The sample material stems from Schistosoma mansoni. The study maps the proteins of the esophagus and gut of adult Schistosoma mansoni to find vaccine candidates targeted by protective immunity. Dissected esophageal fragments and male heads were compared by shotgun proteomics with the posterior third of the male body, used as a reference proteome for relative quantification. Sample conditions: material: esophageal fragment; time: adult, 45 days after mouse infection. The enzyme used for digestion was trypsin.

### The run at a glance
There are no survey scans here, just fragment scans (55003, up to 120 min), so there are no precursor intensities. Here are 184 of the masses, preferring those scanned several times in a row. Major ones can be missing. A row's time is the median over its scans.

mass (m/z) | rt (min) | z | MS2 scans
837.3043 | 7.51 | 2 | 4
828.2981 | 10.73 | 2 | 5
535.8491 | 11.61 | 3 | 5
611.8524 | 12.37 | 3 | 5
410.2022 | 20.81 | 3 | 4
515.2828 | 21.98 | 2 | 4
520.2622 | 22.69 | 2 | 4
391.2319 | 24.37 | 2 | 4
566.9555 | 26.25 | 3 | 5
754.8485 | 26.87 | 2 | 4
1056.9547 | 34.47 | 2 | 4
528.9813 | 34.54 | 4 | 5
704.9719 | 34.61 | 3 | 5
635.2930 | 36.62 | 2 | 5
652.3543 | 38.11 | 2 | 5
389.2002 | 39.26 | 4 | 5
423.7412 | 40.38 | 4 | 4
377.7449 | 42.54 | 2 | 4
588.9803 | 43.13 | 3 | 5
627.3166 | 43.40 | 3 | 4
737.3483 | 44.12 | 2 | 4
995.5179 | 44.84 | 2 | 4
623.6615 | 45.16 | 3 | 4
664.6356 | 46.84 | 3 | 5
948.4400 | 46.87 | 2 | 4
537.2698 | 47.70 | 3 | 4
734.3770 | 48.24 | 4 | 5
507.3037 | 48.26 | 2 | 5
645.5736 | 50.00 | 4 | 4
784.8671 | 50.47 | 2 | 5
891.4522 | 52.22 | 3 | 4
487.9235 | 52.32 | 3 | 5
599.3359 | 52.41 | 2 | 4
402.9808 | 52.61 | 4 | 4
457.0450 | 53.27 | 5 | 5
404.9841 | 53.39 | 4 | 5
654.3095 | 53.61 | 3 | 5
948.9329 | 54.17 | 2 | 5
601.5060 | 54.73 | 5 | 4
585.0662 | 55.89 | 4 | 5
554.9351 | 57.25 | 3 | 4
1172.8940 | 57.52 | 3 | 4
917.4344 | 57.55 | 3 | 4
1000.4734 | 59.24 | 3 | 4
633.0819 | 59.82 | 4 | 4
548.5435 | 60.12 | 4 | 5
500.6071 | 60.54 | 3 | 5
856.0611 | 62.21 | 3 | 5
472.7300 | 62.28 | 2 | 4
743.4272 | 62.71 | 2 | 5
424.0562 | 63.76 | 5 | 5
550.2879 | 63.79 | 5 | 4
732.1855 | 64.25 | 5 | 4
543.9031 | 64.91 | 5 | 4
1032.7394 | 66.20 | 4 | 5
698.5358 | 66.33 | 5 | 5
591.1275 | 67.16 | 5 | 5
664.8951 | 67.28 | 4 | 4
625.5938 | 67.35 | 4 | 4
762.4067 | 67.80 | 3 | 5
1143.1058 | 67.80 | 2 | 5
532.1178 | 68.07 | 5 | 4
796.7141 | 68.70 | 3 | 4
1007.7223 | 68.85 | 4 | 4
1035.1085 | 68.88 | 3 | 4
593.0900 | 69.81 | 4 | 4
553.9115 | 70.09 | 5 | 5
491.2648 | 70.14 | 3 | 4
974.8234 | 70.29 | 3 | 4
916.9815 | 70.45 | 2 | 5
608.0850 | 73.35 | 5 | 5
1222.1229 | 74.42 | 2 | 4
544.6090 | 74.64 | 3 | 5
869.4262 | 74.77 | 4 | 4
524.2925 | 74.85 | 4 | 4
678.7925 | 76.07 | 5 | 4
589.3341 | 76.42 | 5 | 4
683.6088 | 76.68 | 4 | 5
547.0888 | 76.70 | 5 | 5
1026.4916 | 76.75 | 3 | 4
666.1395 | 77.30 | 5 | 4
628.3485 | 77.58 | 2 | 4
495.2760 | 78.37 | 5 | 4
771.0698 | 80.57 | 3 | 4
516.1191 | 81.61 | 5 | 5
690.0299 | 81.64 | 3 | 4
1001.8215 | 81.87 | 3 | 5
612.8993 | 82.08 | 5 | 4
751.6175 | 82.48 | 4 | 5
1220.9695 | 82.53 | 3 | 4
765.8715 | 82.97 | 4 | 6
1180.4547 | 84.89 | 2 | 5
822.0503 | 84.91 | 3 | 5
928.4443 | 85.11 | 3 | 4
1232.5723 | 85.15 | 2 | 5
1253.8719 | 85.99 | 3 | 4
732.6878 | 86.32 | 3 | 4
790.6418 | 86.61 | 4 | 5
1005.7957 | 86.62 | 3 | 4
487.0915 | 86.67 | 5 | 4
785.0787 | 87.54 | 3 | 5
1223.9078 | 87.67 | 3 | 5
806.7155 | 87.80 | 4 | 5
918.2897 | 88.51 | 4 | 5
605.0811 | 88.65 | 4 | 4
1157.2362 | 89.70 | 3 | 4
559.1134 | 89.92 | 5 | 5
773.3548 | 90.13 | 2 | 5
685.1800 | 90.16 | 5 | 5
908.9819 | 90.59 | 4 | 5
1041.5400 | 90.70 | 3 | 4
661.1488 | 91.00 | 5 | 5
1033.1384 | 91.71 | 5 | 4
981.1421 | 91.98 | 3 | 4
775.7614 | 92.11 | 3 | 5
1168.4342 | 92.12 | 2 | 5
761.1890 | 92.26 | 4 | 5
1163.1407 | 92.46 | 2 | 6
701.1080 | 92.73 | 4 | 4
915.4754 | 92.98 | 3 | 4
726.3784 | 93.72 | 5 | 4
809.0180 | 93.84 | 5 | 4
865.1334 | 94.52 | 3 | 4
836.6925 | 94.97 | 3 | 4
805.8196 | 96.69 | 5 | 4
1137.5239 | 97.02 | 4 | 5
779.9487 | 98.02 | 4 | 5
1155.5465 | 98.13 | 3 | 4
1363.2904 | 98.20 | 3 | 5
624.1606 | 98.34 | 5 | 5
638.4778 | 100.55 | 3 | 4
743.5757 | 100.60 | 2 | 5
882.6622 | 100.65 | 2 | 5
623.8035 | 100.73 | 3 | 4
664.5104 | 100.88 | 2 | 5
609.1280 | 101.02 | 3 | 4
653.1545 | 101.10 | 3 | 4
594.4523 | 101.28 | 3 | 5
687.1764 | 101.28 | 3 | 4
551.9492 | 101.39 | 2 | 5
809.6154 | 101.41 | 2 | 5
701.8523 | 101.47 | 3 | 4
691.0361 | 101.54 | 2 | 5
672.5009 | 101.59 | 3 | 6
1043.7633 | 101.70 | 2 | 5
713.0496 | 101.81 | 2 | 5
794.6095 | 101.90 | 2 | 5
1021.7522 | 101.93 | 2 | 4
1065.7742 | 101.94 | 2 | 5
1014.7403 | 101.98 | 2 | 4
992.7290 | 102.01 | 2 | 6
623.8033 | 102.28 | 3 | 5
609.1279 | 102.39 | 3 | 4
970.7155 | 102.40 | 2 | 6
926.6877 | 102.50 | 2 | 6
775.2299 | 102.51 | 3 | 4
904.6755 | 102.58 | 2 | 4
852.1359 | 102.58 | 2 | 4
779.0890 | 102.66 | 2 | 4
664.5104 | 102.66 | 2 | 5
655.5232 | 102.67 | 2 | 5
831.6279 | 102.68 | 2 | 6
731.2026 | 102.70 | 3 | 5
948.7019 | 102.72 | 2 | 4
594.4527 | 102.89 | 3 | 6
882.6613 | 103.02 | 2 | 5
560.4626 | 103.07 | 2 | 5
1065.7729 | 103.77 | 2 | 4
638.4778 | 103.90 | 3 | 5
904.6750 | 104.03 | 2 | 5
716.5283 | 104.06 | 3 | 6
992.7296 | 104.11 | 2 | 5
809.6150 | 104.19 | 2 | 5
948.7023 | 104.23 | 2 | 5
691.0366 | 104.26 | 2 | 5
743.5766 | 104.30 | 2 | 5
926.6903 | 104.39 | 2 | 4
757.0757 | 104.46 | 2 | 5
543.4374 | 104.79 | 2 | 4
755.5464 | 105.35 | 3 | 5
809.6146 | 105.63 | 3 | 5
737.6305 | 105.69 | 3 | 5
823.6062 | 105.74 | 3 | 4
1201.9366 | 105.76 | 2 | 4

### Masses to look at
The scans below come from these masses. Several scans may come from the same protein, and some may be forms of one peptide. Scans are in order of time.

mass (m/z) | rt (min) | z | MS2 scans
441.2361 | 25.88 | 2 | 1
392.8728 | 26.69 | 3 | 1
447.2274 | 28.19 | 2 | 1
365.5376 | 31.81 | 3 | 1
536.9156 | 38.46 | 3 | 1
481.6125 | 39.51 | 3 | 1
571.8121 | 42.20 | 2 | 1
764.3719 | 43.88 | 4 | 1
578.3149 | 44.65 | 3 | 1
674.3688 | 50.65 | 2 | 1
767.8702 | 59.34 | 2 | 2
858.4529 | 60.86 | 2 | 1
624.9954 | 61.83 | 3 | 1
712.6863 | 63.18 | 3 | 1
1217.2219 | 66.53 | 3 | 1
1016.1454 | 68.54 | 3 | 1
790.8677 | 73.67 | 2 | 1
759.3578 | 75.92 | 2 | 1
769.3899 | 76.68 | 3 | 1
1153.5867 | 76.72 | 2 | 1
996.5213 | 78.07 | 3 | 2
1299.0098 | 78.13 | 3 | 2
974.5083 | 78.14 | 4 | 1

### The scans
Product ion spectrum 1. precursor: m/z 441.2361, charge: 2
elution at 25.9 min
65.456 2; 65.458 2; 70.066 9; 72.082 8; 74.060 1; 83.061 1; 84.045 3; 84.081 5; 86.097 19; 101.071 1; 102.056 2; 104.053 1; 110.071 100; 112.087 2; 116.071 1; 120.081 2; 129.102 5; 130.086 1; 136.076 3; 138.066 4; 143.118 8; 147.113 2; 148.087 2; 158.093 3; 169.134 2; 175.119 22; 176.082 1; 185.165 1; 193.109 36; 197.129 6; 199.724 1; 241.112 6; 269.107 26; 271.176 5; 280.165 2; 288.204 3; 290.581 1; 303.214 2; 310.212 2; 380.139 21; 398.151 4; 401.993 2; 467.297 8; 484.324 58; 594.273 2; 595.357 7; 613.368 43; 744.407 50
Call: HMEPVLR, 0.99
Identified fragments: y1 175.119, y2 288.204, y4 484.324, y5 613.368, y6 744.407, b2 269.107, b3 398.151, b5 594.273, y1-NH3 158.093, y2-NH3 271.176, y4-NH3 467.297, y5-H2O 595.357, b3-H2O 380.139, a2 241.112, internal-PV-CO 169.134, internal-PV 197.129, internal-PVL 310.212, immonium P 70.066, immonium V 72.082, immonium E-H2O 84.045, immonium L/I 86.097, immonium E 102.056, immonium M 104.053, immonium H 110.071, immonium R-NH3 112.087

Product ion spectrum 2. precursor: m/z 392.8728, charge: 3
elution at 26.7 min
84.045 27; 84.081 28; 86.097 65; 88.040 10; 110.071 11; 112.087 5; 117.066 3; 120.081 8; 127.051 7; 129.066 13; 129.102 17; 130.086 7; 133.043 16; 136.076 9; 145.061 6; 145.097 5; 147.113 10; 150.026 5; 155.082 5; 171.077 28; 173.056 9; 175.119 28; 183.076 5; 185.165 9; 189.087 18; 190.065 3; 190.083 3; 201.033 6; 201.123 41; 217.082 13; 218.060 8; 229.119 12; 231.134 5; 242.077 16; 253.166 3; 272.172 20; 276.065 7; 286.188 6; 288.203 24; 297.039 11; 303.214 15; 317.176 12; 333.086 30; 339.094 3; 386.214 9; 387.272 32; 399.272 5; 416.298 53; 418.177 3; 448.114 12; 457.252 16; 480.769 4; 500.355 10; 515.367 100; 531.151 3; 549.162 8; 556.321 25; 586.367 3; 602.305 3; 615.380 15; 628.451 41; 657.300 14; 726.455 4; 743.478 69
Call: TDGC(cam)DIVIRK, 0.99
Identified fragments: y1 147.113, y2 303.214, y3 416.298, y4 515.367, y5 628.451, y6 743.478, y8^2+ 480.769, b2 217.082, b5 549.162, y1-H2O 129.102, y1-NH3 130.086, y2-NH3 286.188, y3-NH3 399.272, y6-NH3 726.455, b5-H2O 531.151, a2 189.087, internal-DG-CO 145.061, internal-DG 173.056, internal-GC(cam)-CO 190.065, internal-DI-CO 201.123, internal-GC(cam) 218.060, internal-DI 229.119, internal-C(cam)D 276.065, internal-DGC(cam) 333.086, internal-DGC(cam)D 448.114, immonium K-NH3 84.081, immonium L/I 86.097, immonium D 88.040, immonium R-NH3 112.087, immonium C(cam) 133.043

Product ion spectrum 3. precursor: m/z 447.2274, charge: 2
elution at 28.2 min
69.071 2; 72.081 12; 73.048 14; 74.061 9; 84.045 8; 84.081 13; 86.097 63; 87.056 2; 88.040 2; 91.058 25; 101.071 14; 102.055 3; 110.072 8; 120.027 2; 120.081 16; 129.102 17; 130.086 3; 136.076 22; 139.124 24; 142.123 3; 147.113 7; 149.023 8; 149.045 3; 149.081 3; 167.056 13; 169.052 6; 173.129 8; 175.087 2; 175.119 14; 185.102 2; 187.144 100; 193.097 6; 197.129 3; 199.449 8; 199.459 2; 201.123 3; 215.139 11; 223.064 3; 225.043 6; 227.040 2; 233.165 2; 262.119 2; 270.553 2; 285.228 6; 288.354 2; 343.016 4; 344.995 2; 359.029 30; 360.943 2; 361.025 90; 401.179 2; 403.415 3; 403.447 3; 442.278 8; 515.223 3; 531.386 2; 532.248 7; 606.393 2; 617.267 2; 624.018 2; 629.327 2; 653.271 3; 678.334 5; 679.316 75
Call: TIFNNER, 0.75
Identified fragments: y1 175.119, y4 532.248, y5 679.316, b2 215.139, y3-NH3 401.179, y4-NH3 515.223, b2-H2O 197.129, a1 74.061, a2 187.144, internal-FN 262.119, immonium E-H2O 84.045, immonium L/I 86.097, immonium N 87.056, immonium E 102.055, immonium F 120.081

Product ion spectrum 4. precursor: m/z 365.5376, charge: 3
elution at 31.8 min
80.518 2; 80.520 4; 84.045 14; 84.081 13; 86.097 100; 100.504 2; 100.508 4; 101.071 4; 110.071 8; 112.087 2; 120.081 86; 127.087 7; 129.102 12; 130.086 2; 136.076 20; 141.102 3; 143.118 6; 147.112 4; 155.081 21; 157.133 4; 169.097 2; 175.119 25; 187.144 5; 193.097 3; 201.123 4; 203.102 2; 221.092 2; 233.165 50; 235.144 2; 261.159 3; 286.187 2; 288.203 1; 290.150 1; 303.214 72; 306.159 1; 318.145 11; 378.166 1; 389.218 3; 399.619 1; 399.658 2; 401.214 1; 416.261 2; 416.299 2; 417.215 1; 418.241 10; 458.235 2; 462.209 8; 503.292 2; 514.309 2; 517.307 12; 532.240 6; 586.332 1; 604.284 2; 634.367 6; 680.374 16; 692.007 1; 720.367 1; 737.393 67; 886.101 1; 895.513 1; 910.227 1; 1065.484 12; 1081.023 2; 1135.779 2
Call: FIPGYVDKR, 0.99
Identified fragments: y1 175.119, y2 303.214, y3 418.241, y4 517.307, y5 680.374, y6 737.393, b2 261.159, y2-NH3 286.187, y3-NH3 401.214, y6-NH3 720.367, a2 233.165, internal-PG-CO 127.087, internal-PG 155.081, internal-GY-CO 193.097, internal-GY 221.092, internal-PGY 318.145, internal-YVD 378.166, internal-PGYV 417.215, internal-PGYVD 532.240, immonium K-NH3 84.081, immonium L/I 86.097, immonium R-NH3 112.087, immonium F 120.081, immonium Y 136.076

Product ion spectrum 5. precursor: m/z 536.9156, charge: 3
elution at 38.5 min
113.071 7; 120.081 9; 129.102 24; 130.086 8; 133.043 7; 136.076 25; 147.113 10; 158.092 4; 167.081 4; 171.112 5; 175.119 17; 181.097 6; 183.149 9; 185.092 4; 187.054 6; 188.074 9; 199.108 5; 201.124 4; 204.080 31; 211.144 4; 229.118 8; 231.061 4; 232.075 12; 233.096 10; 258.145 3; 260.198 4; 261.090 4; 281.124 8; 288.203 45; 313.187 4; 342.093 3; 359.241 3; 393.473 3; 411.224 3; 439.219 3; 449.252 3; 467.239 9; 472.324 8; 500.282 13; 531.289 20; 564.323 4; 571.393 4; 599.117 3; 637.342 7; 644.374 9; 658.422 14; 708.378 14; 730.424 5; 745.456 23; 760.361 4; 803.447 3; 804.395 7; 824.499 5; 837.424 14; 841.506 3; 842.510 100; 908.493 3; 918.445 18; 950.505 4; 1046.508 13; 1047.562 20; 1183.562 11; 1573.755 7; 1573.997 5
Call: MEDDAPLEAHPDLR, 0.99
Identified fragments: y1 175.119, y2 288.203, y4 500.282, y5 637.342, y6 708.378, y7 837.424, y8 950.505, y9 1047.562, b2 261.090, y1-NH3 158.092, y8-NH3^2+ 467.239, a2 233.096, internal-APLE 411.224
Probable second peptide in the scan: LPTIHQNC(cam)INEIR, 3+, precursor 536.62. Ions: b2 211.144, y4 531.289, y5 644.374, y7 918.445, y8 1046.508, y9 1183.562

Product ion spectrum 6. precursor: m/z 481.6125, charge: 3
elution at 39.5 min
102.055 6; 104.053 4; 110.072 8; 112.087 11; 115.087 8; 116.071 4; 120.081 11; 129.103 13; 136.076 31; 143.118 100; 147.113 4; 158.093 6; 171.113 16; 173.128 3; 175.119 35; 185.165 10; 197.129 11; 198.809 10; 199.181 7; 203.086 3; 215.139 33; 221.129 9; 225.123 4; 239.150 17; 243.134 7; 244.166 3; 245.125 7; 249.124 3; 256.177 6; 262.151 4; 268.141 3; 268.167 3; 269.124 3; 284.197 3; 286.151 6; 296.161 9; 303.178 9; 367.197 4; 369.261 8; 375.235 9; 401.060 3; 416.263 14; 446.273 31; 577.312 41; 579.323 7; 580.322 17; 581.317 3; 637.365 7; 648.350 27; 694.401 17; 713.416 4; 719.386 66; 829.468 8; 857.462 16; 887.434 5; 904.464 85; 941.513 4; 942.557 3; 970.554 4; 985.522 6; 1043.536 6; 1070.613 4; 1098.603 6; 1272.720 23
Call: GLIVRPNNYIQR, 0.99
Identified fragments: y1 175.119, y2 303.178, y3 416.263, y4 579.323, y7 904.464, y9^2+ 580.322, y10 1272.720, b2 171.113, b3 284.197, y1-NH3 158.093, y2-NH3 286.151, y7-NH3 887.434, y8-NH3 1043.536, a2 143.118, internal-VR 256.177, internal-IVR 369.261, immonium R-NH3 112.087, immonium Y 136.076
Probable second peptide in the scan: ELAAMAISR, 2+, precursor 481.26. Ions: b2 243.134, y2 262.151, y3 375.235, y4 446.273, y5 577.312, y6 648.350, y7 719.386

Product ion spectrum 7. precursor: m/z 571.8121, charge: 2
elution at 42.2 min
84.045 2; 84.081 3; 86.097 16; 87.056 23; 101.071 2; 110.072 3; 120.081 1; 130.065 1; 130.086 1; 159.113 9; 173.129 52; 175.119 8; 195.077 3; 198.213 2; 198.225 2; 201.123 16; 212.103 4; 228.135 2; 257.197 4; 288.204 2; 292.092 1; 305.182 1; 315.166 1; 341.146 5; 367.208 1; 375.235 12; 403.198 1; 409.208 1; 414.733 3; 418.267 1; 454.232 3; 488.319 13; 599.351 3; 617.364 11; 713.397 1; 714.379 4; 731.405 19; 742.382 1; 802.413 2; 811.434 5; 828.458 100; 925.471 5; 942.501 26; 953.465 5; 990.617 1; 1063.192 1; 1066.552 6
Call: SLNPNEISLR, 0.99
Identified fragments: y1 175.119, y2 288.204, y3 375.235, y4 488.319, y5 617.364, y6 731.405, y7 828.458, y7^2+ 414.733, y8 942.501, b2 201.123, b3 315.166, y5-H2O 599.351, y6-H2O 713.397, y6-NH3 714.379, y7-NH3 811.434, y8-NH3 925.471, a2 173.129, internal-NP 212.103, internal-LN 228.135, internal-PNE 341.146, internal-PNEI 454.232, immonium E-H2O 84.045, immonium L/I 86.097, immonium N 87.056

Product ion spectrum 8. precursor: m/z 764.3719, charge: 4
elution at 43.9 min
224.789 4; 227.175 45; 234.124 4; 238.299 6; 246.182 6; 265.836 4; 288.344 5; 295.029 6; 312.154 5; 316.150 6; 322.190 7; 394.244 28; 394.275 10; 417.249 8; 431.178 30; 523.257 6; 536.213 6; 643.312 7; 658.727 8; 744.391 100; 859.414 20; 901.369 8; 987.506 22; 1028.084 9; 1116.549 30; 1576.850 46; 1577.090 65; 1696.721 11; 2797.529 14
Call: LLSLDDVGNKEDEPEFHEKDPTENGVK, 0.90
Identified fragments: y2 246.182, y4 417.249, y7 744.391, y8 859.414, y9 987.506, y10 1116.549, b2 227.175, internal-SLD 316.150, internal-SLDD 431.178

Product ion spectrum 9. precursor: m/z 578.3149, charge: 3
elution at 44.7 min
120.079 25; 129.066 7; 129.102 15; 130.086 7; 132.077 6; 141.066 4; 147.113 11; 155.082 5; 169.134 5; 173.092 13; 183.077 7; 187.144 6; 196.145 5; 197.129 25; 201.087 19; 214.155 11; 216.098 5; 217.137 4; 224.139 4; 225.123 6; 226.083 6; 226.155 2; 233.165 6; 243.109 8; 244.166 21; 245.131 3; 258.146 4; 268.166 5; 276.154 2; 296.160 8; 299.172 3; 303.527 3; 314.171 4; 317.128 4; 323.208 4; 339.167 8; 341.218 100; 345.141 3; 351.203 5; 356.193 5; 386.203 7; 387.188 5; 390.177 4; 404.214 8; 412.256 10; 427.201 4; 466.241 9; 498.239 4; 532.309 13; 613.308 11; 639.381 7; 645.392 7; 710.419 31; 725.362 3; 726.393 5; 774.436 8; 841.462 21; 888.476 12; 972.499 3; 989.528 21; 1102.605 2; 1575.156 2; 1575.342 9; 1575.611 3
Call: QLNQFLTNEIKQEK, 0.99
Identified fragments: y1 147.113, y2 276.154, y3 404.214, y4 532.309, y5 645.392, y6 774.436, y7 888.476, y8 989.528, y9 1102.605, b3 356.193, y1-H2O 129.102, y1-NH3 130.086, y2-H2O 258.146, y3-H2O 386.203, y3-NH3 387.188, y8-NH3 972.499, b2-H2O 224.139, b2-NH3 225.123, b3-NH3 339.167, b4-H2O 466.241, b5-H2O 613.308, b6-H2O 726.393, a2 214.155, internal-TNE 345.141, internal-NQF 390.177, immonium F 120.079

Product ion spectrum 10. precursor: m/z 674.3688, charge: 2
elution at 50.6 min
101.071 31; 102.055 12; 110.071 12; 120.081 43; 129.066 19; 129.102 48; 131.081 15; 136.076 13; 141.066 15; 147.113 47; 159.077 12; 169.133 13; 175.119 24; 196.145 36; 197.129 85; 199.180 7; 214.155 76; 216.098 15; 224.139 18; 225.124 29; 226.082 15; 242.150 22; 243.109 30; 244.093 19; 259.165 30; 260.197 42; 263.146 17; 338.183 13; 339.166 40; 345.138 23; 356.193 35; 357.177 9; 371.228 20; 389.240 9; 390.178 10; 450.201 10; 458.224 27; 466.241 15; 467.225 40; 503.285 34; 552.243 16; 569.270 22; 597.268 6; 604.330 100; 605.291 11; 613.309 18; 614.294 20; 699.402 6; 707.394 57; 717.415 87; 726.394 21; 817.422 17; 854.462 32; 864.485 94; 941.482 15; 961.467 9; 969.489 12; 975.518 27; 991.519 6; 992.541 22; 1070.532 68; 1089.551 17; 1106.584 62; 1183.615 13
Against scan 9, this peptide measures about 385.20 Da lighter. Recurring here: scan 9's b3 and y1. Moved by the same mass: that scan's y5 to 260.197 (y2 here), y6 to 389.240 (y3 here), y7 to 503.285 (y4 here), y8 to 604.330 (y5 here), y9 to 717.415 (y6 here).
Call: QLNQFLTNEIK, 0.99
Identified fragments: y1 147.113, y2 260.197, y3 389.240, y4 503.285, y5 604.330, y6 717.415, y7 864.485, y8 992.541, y9 1106.584, b2 242.150, b3 356.193, y1-H2O 129.102, y3-H2O 371.228, y6-H2O 699.402, y8-NH3 975.518, y9-NH3 1089.551, b2-H2O 224.139, b2-NH3 225.124, b3-H2O 338.183, b3-NH3 339.166, b4-H2O 466.241, b4-NH3 467.225, b5-H2O 613.309, b5-NH3 614.294, b6-H2O 726.394, b8-H2O 941.482, b9-H2O 1070.532, b10-H2O 1183.615, a1 101.071, a2 214.155, internal-TN 216.098, internal-NE-H2O 226.082, internal-NQ 243.109, internal-NE 244.093, internal-TNE 345.138, internal-NEI 357.177, internal-NQF 390.178, internal-LTNE 458.224, immonium E 102.055, immonium F 120.081

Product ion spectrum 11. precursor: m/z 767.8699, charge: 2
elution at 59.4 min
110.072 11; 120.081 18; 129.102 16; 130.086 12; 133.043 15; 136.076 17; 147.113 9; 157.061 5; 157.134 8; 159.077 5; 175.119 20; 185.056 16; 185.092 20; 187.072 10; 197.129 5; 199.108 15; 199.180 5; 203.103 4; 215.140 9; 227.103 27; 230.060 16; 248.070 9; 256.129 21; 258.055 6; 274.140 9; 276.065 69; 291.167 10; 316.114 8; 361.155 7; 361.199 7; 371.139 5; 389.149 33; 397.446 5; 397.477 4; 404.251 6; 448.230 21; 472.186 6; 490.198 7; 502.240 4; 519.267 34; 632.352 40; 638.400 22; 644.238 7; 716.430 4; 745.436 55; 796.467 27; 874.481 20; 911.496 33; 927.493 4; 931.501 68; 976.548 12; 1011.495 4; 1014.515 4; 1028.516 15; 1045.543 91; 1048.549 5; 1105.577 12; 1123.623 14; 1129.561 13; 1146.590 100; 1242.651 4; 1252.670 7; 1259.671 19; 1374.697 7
Call: C(cam)DLTNGEILASWR, 0.99
Identified fragments: y1 175.119, y2 361.199, y3 448.230, y4 519.267, y5 632.352, y6 745.436, y7 874.481, y8 931.501, y9 1045.543, y10 1146.590, y11 1259.671, y12 1374.697, b2 276.065, b3 389.149, b4 490.198, y4-NH3 502.240, y9-NH3 1028.516, y10-NH3 1129.561, y11-NH3 1242.651, b2-H2O 258.055, b3-H2O 371.139, b4-H2O 472.186, b6-NH3 644.238, a1 133.043, a2 248.070, a3 361.155, internal-AS 159.077, internal-GE 187.072, internal-LT-H2O 197.129, internal-LT 215.140

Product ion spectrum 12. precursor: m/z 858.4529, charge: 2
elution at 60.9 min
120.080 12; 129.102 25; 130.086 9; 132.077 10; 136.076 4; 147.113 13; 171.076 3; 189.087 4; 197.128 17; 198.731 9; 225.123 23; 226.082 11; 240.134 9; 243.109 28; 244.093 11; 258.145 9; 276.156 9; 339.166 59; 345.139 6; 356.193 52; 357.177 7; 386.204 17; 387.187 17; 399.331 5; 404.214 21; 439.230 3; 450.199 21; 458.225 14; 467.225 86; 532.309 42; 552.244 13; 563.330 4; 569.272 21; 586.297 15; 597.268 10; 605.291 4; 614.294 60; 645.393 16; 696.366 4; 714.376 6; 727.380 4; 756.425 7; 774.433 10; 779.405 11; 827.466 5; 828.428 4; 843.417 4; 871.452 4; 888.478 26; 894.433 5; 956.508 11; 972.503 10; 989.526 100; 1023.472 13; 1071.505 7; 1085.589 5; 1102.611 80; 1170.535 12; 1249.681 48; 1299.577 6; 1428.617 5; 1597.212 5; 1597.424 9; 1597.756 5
Relative to scan 9, the neutral mass is about 17.03 Da lighter. The peaks in common include that scan's y2, y3, y4, y5, y6, y7, y8 and y9. Moved by the same mass: that scan's b3 to 339.166.
Call: (pyro)-QLNQFLTNEIKQEK, 0.99
Identified fragments: y1 147.113, y2 276.156, y3 404.214, y4 532.309, y5 645.393, y6 774.433, y7 888.478, y8 989.526, y9 1102.611, y10 1249.681, b2 225.123, b3 339.166, b4 467.225, b5 614.294, b6 727.380, b7 828.428, b9 1071.505, y1-H2O 129.102, y1-NH3 130.086, y2-H2O 258.145, y3-H2O 386.204, y3-NH3 387.187, y6-H2O 756.425, y7-NH3 871.452, y8-NH3 972.503, y9-NH3 1085.589, b4-NH3 450.199, b5-NH3 597.268, a2 197.128, a4 439.230, a5 586.297, internal-NE-H2O 226.082, internal-NQ 243.109, internal-NE 244.093, internal-TNE 345.139, internal-LNQ 356.193, internal-NEI 357.177, internal-LTNE 458.225, immonium F 120.080

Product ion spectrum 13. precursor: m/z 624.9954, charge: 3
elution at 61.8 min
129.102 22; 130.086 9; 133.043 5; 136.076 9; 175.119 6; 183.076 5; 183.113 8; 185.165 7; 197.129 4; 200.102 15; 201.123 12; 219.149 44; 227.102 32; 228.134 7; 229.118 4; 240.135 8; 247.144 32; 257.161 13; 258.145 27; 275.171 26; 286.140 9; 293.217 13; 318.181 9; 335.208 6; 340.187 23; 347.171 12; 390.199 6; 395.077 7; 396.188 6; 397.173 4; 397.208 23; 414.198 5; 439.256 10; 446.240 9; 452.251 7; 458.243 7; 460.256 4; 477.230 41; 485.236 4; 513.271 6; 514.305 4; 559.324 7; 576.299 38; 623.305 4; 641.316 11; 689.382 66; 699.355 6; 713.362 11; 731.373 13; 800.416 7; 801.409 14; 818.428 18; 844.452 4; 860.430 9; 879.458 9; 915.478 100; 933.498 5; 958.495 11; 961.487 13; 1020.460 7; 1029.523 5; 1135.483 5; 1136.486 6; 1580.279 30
Call: VFAQLGDLNPELVSDQK, 0.99
Identified fragments: y2 275.171, y3 390.199, y4 477.230, y5 576.299, y6 689.382, y7 818.428, y8 915.478, y8^2+ 458.243, y9 1029.523, b2 247.144, b3 318.181, b4 446.240, b5 559.324, b7 731.373, b8 844.452, b9 958.495, y1-H2O 129.102, y1-NH3 130.086, y2-H2O 257.161, y2-NH3 258.145, y7-H2O 800.416, b7-H2O 713.362, a2 219.149, internal-AQ 200.102, internal-DL-CO 201.123, internal-PE 227.102, internal-LN 228.134, internal-DL 229.118, internal-LGD 286.140, internal-PEL 340.187, internal-FAQ 347.171, internal-QLGD 414.198, internal-PELV 439.256, internal-FAQL 460.256, internal-PELVSD 641.316

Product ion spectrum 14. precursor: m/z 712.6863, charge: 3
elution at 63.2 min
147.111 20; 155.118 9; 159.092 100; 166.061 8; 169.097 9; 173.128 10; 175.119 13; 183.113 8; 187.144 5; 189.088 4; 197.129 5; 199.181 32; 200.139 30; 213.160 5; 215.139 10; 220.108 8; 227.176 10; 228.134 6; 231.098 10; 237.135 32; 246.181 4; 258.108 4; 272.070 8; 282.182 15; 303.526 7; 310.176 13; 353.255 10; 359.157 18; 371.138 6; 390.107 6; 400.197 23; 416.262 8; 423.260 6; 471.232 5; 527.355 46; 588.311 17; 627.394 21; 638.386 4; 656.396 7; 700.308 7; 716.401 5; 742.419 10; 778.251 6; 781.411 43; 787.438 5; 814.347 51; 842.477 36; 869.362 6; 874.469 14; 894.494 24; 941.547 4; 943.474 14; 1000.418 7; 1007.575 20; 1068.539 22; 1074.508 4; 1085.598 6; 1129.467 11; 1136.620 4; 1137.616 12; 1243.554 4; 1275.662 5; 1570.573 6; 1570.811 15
Call: VHYADNNWELLTEQLYK, 0.99
Identified fragments: y1 147.111, y2 310.176, y3 423.260, y6 781.411, y7 894.494, y8 1007.575, y9 1136.620, b2 237.135, b3 400.197, b4 471.232, b6 700.308, b7 814.347, b8 1000.418, b9 1129.467, internal-LT-CO 187.144, internal-LT-H2O 197.129, internal-LL-CO 199.181, internal-LT 215.139, internal-LL 227.176, internal-TE 231.098, internal-EQ 258.108, internal-TEQ 359.157, immonium W 159.092
Probable second peptide in the scan: NLTSDLDSLRETLEEEQSAKGDLQR, 4+, precursor 712.60. Ions: y1 175.119, b2 228.134, y3 416.262, y5 588.311, y6 716.401, y7 787.438, y8 874.469

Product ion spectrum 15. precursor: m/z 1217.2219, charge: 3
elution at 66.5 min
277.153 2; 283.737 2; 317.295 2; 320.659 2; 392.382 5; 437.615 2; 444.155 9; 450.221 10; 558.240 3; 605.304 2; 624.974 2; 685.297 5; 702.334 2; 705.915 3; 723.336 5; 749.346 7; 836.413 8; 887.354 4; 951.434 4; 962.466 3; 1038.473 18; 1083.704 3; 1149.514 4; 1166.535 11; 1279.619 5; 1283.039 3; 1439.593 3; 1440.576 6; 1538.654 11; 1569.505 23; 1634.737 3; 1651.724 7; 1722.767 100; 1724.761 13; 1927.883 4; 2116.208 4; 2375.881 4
Call: NKDDYLSNSDSAEVIYLPGC(cam)EIQSDLC(cam)ISSEK, 0.90
Identified fragments: y4 450.221, y6 723.336, y7 836.413, y8 951.434, y9 1038.473, y10 1166.535, y11 1279.619, y15 1722.767, b6 749.346, b13 1439.593, b14 1538.654, b15 1651.724, b17 1927.883, y10-NH3 1149.514, b15-NH3 1634.737, internal-YL 277.153, internal-PGC(cam)E 444.155, internal-PGC(cam)EIQ 685.297

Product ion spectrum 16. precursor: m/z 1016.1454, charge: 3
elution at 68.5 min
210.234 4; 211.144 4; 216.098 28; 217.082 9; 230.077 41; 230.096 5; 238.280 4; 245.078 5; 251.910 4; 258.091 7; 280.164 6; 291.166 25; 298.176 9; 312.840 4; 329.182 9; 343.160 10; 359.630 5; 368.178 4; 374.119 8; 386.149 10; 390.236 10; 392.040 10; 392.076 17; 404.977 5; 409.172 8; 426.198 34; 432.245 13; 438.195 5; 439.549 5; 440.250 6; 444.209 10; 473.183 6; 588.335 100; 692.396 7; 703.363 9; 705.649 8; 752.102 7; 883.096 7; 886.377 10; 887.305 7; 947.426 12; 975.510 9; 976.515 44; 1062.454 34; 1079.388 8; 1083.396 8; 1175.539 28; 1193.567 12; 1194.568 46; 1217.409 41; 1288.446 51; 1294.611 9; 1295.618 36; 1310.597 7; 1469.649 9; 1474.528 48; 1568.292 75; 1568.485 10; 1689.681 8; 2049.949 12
Call: TNLPLSAAFAPC(cam)QSN(deam)GLQLDDEDPTVGSK, 0.80
Identified fragments: y3 291.166, y4 390.236, y6 588.335, y7 703.363, y9 947.426, y10 1062.454, y11 1175.539, b2 216.098, b3 329.182, internal-PLS-H2O 280.164, internal-PLS 298.176, internal-PC(cam)Q 386.149, internal-PLSAA 440.250, internal-PC(cam)QS 473.183

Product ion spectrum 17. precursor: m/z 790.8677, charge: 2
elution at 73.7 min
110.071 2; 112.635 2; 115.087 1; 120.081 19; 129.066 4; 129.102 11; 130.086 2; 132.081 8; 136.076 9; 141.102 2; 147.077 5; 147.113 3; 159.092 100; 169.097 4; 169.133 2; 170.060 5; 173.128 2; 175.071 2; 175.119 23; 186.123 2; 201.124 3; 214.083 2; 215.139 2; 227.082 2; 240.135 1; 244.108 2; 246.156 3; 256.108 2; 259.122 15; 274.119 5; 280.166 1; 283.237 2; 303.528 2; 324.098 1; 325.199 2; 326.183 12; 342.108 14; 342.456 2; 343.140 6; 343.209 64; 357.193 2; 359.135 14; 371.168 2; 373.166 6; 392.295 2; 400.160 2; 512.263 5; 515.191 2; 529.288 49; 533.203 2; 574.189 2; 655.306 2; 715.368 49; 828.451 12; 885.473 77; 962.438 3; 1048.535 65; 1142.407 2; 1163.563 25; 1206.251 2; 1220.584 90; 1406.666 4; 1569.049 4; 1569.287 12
Call: SSWGDYGLWWPAR, 0.99
Identified fragments: y1 175.119, y2 246.156, y3 343.209, y4 529.288, y5 715.368, y6 828.451, y7 885.473, y8 1048.535, y9 1163.563, y10 1220.584, y11 1406.666, b2 175.071, b5 533.203, y3-H2O 325.199, y3-NH3 326.183, y4-NH3 512.263, b3-H2O 343.140, b4-H2O 400.160, b5-H2O 515.191, a2 147.077, internal-PA-CO 141.102, internal-PA 169.097, internal-WG 244.108, internal-SW-H2O 256.108, internal-SW 274.119, internal-GLW 357.193, internal-WGD 359.135, internal-WW 373.166, immonium Y 136.076, immonium W 159.092

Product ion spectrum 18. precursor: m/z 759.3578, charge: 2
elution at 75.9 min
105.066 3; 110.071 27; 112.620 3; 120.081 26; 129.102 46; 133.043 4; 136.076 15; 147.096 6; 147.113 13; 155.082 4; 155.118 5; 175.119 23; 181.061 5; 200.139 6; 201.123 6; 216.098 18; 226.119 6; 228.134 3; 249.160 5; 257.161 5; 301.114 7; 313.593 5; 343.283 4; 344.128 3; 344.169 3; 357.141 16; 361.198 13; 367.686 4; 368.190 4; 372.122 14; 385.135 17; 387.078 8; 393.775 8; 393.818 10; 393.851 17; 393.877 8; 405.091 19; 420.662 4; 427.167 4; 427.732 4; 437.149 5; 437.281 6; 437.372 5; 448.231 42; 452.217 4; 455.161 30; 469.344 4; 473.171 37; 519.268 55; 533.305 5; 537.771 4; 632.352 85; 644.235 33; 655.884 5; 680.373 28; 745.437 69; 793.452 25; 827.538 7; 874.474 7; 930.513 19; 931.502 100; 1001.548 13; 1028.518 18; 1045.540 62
Compared with scan 11, the neutral mass is about 17.02 Da lighter. Shared peaks include scan 11's y2, y3, y4, y5, y6, y7, y8 and y9. Shifted by that mass: scan 11's b3 to 372.122, b4 to 473.171.
Call: C(pyrocam)DLTNGEILASWR, 0.70
Identified fragments: y1 175.119, y2 361.198, y3 448.231, y4 519.268, y5 632.352, y6 745.437, y7 874.474, y8 931.502, y9 1045.540, b3 372.122, b4 473.171, b6 644.235, y2-NH3 344.169, y9-NH3 1028.518, b4-H2O 455.161, a3 344.128, internal-TN 216.098, internal-NGE 301.114

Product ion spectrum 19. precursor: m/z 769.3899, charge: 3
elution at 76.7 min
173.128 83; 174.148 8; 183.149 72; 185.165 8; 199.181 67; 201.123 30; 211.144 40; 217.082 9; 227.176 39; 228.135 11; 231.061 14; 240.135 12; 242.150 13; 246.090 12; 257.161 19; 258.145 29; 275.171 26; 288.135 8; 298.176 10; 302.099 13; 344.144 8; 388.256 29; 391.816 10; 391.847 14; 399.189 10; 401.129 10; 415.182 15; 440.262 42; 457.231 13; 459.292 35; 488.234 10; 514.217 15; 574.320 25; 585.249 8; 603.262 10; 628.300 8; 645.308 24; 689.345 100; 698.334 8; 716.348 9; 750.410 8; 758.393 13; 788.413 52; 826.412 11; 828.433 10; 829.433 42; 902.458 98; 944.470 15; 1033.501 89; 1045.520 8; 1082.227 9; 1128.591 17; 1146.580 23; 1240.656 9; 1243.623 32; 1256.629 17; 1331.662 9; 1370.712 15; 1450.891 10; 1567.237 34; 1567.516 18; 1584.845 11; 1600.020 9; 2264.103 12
Call: ILDDSTLAFSPIMNVDDALQK, 0.99
Identified fragments: y2 275.171, y3 388.256, y4 459.292, y5 574.320, y6 689.345, y7 788.413, y8 902.458, y9 1033.501, y10 1146.580, y11 1243.623, b2 227.176, b4 457.231, b6 645.308, b7 758.393, b8 829.433, y2-H2O 257.161, y2-NH3 258.145, b10-H2O 1045.520, a2 199.181, internal-PI-CO 183.149, internal-PI 211.144, internal-DD 231.061, internal-LQ 242.150, internal-MN 246.090, internal-SPI 298.176, internal-DDA 302.099, internal-LDD 344.144, internal-DDAL 415.182

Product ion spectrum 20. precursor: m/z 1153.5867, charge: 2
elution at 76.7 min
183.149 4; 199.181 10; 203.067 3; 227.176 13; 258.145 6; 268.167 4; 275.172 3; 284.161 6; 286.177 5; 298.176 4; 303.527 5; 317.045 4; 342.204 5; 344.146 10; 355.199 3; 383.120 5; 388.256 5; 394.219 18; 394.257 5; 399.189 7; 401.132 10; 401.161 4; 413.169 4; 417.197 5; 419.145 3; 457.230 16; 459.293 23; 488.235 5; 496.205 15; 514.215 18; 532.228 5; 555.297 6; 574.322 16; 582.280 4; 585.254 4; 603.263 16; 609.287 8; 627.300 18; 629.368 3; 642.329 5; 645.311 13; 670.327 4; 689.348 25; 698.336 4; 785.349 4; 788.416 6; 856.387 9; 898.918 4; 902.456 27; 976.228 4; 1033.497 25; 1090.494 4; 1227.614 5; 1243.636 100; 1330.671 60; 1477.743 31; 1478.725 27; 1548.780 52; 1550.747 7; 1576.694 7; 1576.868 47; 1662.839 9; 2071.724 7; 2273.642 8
The same neutral mass as scan 19, at another charge and at about the same time. Shared peaks include scan 19's y3, y4, y5, y6, y7, y8, y9 and y11.
Call: ILDDSTLAFSPIMNVDDALQK, 0.99
Identified fragments: y2 275.172, y3 388.256, y4 459.293, y5 574.322, y6 689.348, y7 788.416, y8 902.456, y9 1033.497, y11 1243.636, y12 1330.671, y13 1477.743, y14 1548.780, b2 227.176, b3 342.204, b4 457.230, b6 645.311, y2-NH3 258.145, b6-H2O 627.300, a2 199.181, internal-DS 203.067, internal-TLA-H2O 268.167, internal-TLA 286.177, internal-SPI 298.176, internal-LDD 344.146, internal-DSTL 417.197, internal-PIMNV 555.297, internal-PIMNVD 670.327

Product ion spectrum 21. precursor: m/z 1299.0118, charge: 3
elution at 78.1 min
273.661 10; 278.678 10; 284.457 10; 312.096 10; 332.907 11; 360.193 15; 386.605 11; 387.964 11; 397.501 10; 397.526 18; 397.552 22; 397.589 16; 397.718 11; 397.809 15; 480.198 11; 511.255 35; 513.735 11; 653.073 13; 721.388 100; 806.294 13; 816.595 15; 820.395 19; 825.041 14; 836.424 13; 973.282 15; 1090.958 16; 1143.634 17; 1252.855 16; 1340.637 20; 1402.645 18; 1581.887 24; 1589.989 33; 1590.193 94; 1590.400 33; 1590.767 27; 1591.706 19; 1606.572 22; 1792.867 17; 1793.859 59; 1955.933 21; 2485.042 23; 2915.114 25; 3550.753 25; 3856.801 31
Call: VLISDSLATSRPVIQPVYYPNEINEIFDPISYNK, 0.60
Identified fragments: y4 511.255, y6 721.388, y7 836.424, y15 1792.867, y16 1955.933, b11 1143.634, internal-PVY 360.193

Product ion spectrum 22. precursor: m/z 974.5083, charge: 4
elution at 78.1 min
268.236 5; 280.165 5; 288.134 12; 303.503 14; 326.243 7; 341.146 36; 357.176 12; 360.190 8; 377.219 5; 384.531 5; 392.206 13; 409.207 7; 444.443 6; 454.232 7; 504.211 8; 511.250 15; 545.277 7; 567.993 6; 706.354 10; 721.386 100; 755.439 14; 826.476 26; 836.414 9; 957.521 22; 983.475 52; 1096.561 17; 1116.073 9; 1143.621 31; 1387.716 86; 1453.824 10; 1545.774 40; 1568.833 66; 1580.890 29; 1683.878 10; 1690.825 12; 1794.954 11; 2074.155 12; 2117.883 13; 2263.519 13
Call: VLISDSLATSRPVIQPVYYPNEINEIFDPISYNK, 0.60
Identified fragments: y4 511.250, y6 721.386, y7 836.414, y8 983.475, y9 1096.561, b3 326.243, b11 1143.621, b15 1580.890, b30-H2O^2+ 1683.878, internal-PNE 341.146, internal-NEI 357.176, internal-PVY 360.190

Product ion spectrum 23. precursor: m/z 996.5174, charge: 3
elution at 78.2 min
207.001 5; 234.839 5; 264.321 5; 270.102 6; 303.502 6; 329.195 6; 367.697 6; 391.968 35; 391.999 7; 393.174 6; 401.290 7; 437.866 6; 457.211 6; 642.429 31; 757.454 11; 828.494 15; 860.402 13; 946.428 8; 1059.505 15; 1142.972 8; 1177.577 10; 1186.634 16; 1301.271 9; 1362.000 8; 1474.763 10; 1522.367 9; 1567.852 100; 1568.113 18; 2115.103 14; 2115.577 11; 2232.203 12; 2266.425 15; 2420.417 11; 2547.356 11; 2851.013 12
Call: DQSHLTTYILTELGTQGSVDAN(deam)GALLIR, 0.90
Identified fragments: y3 401.290, y6 642.429, y7 757.454, y8 828.494, y12 1186.634, b8 946.428, b9 1059.505, y16-H2O 1567.852

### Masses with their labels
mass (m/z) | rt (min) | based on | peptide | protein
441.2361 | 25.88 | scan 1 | HMEPVLR | Eukaryotic translation initiation factor 2 subunit 2 (C4QPK4)
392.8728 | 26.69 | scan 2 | TDGC(cam)DIVIRK | Complement component 1 Q subcomponent-binding protein, mitochondrial (A0A5K4FBN8)
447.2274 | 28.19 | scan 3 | TIFNNER (uncertain) | B41 domain-containing protein (A0A3Q0KHF0), if the peptide is right
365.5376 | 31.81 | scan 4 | FIPGYVDKR | B41 domain-containing protein (A0A3Q0KHF0)
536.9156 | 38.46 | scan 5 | MEDDAPLEAHPDLR | Complement component 1 Q subcomponent-binding protein, mitochondrial (A0A5K4FBN8)
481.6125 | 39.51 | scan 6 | GLIVRPNNYIQR | B41 domain-containing protein (A0A3Q0KHF0)
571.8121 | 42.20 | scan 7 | SLNPNEISLR | B41 domain-containing protein (A0A3Q0KHF0)
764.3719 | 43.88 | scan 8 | LLSLDDVGNKEDEPEFHEKDPTENGVK | Eukaryotic translation initiation factor 2 subunit 2 (C4QPK4)
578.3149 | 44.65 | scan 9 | QLNQFLTNEIKQEK | Complement component 1 Q subcomponent-binding protein, mitochondrial (A0A5K4FBN8)
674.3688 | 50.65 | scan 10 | QLNQFLTNEIK | Complement component 1 Q subcomponent-binding protein, mitochondrial (A0A5K4FBN8)
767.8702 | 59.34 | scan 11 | C(cam)DLTNGEILASWR | B41 domain-containing protein (A0A3Q0KHF0)
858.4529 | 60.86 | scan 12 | (pyro)-QLNQFLTNEIKQEK | Complement component 1 Q subcomponent-binding protein, mitochondrial (A0A5K4FBN8)
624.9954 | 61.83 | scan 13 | VFAQLGDLNPELVSDQK | Eukaryotic translation initiation factor 2 subunit 2 (C4QPK4)
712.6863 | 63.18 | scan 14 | VHYADNNWELLTEQLYK | Aminopeptidase (A0A5K4FAH9)
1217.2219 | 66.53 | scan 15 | NKDDYLSNSDSAEVIYLPGC(cam)EIQSDLC(cam)ISSEK | B41 domain-containing protein (A0A3Q0KHF0)
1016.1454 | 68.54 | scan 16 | TNLPLSAAFAPC(cam)QSN(deam)GLQLDDEDPTVGSK (uncertain) | B41 domain-containing protein (A0A3Q0KHF0), if the peptide is right
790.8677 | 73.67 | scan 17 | SSWGDYGLWWPAR | B41 domain-containing protein (A0A3Q0KHF0)
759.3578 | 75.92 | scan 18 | C(pyrocam)DLTNGEILASWR (uncertain) | B41 domain-containing protein (A0A3Q0KHF0), if the peptide is right
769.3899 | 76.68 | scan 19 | ILDDSTLAFSPIMNVDDALQK | B41 domain-containing protein (A0A3Q0KHF0)
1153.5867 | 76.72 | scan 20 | ILDDSTLAFSPIMNVDDALQK | B41 domain-containing protein (A0A3Q0KHF0)
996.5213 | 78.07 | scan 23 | DQSHLTTYILTELGTQGSVDAN(deam)GALLIR | Eukaryotic translation initiation factor 2 subunit 2 (C4QPK4)
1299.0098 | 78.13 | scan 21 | VLISDSLATSRPVIQPVYYPNEINEIFDPISYNK (uncertain) | Aminopeptidase (A0A5K4FAH9), if the peptide is right
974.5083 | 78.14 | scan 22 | VLISDSLATSRPVIQPVYYPNEINEIFDPISYNK (uncertain) | Aminopeptidase (A0A5K4FAH9), if the peptide is right

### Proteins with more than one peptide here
- Scans 1, 8, 13 and 23: 4 peptides of Eukaryotic translation initiation factor 2 subunit 2 (C4QPK4). These scans cover residues 48-74, 131-147, 180-207 and 214-220 of its 281 residues.
- Scans 2, 5, 9, 10 and 12: 4 peptides of Complement component 1 Q subcomponent-binding protein, mitochondrial (A0A5K4FBN8). These scans cover residues 47-60, 77-86 and 119-132 of its 239 residues.
- Scans 4, 6, 7, 11, 15, 17, 19 and 20: 7 peptides of B41 domain-containing protein (A0A3Q0KHF0). These scans cover residues 53-62, 68-80, 167-175, 284-316, 637-668 and 1041-1053 of its 1142 residues. Scans 3, 16 and 18 may belong here too.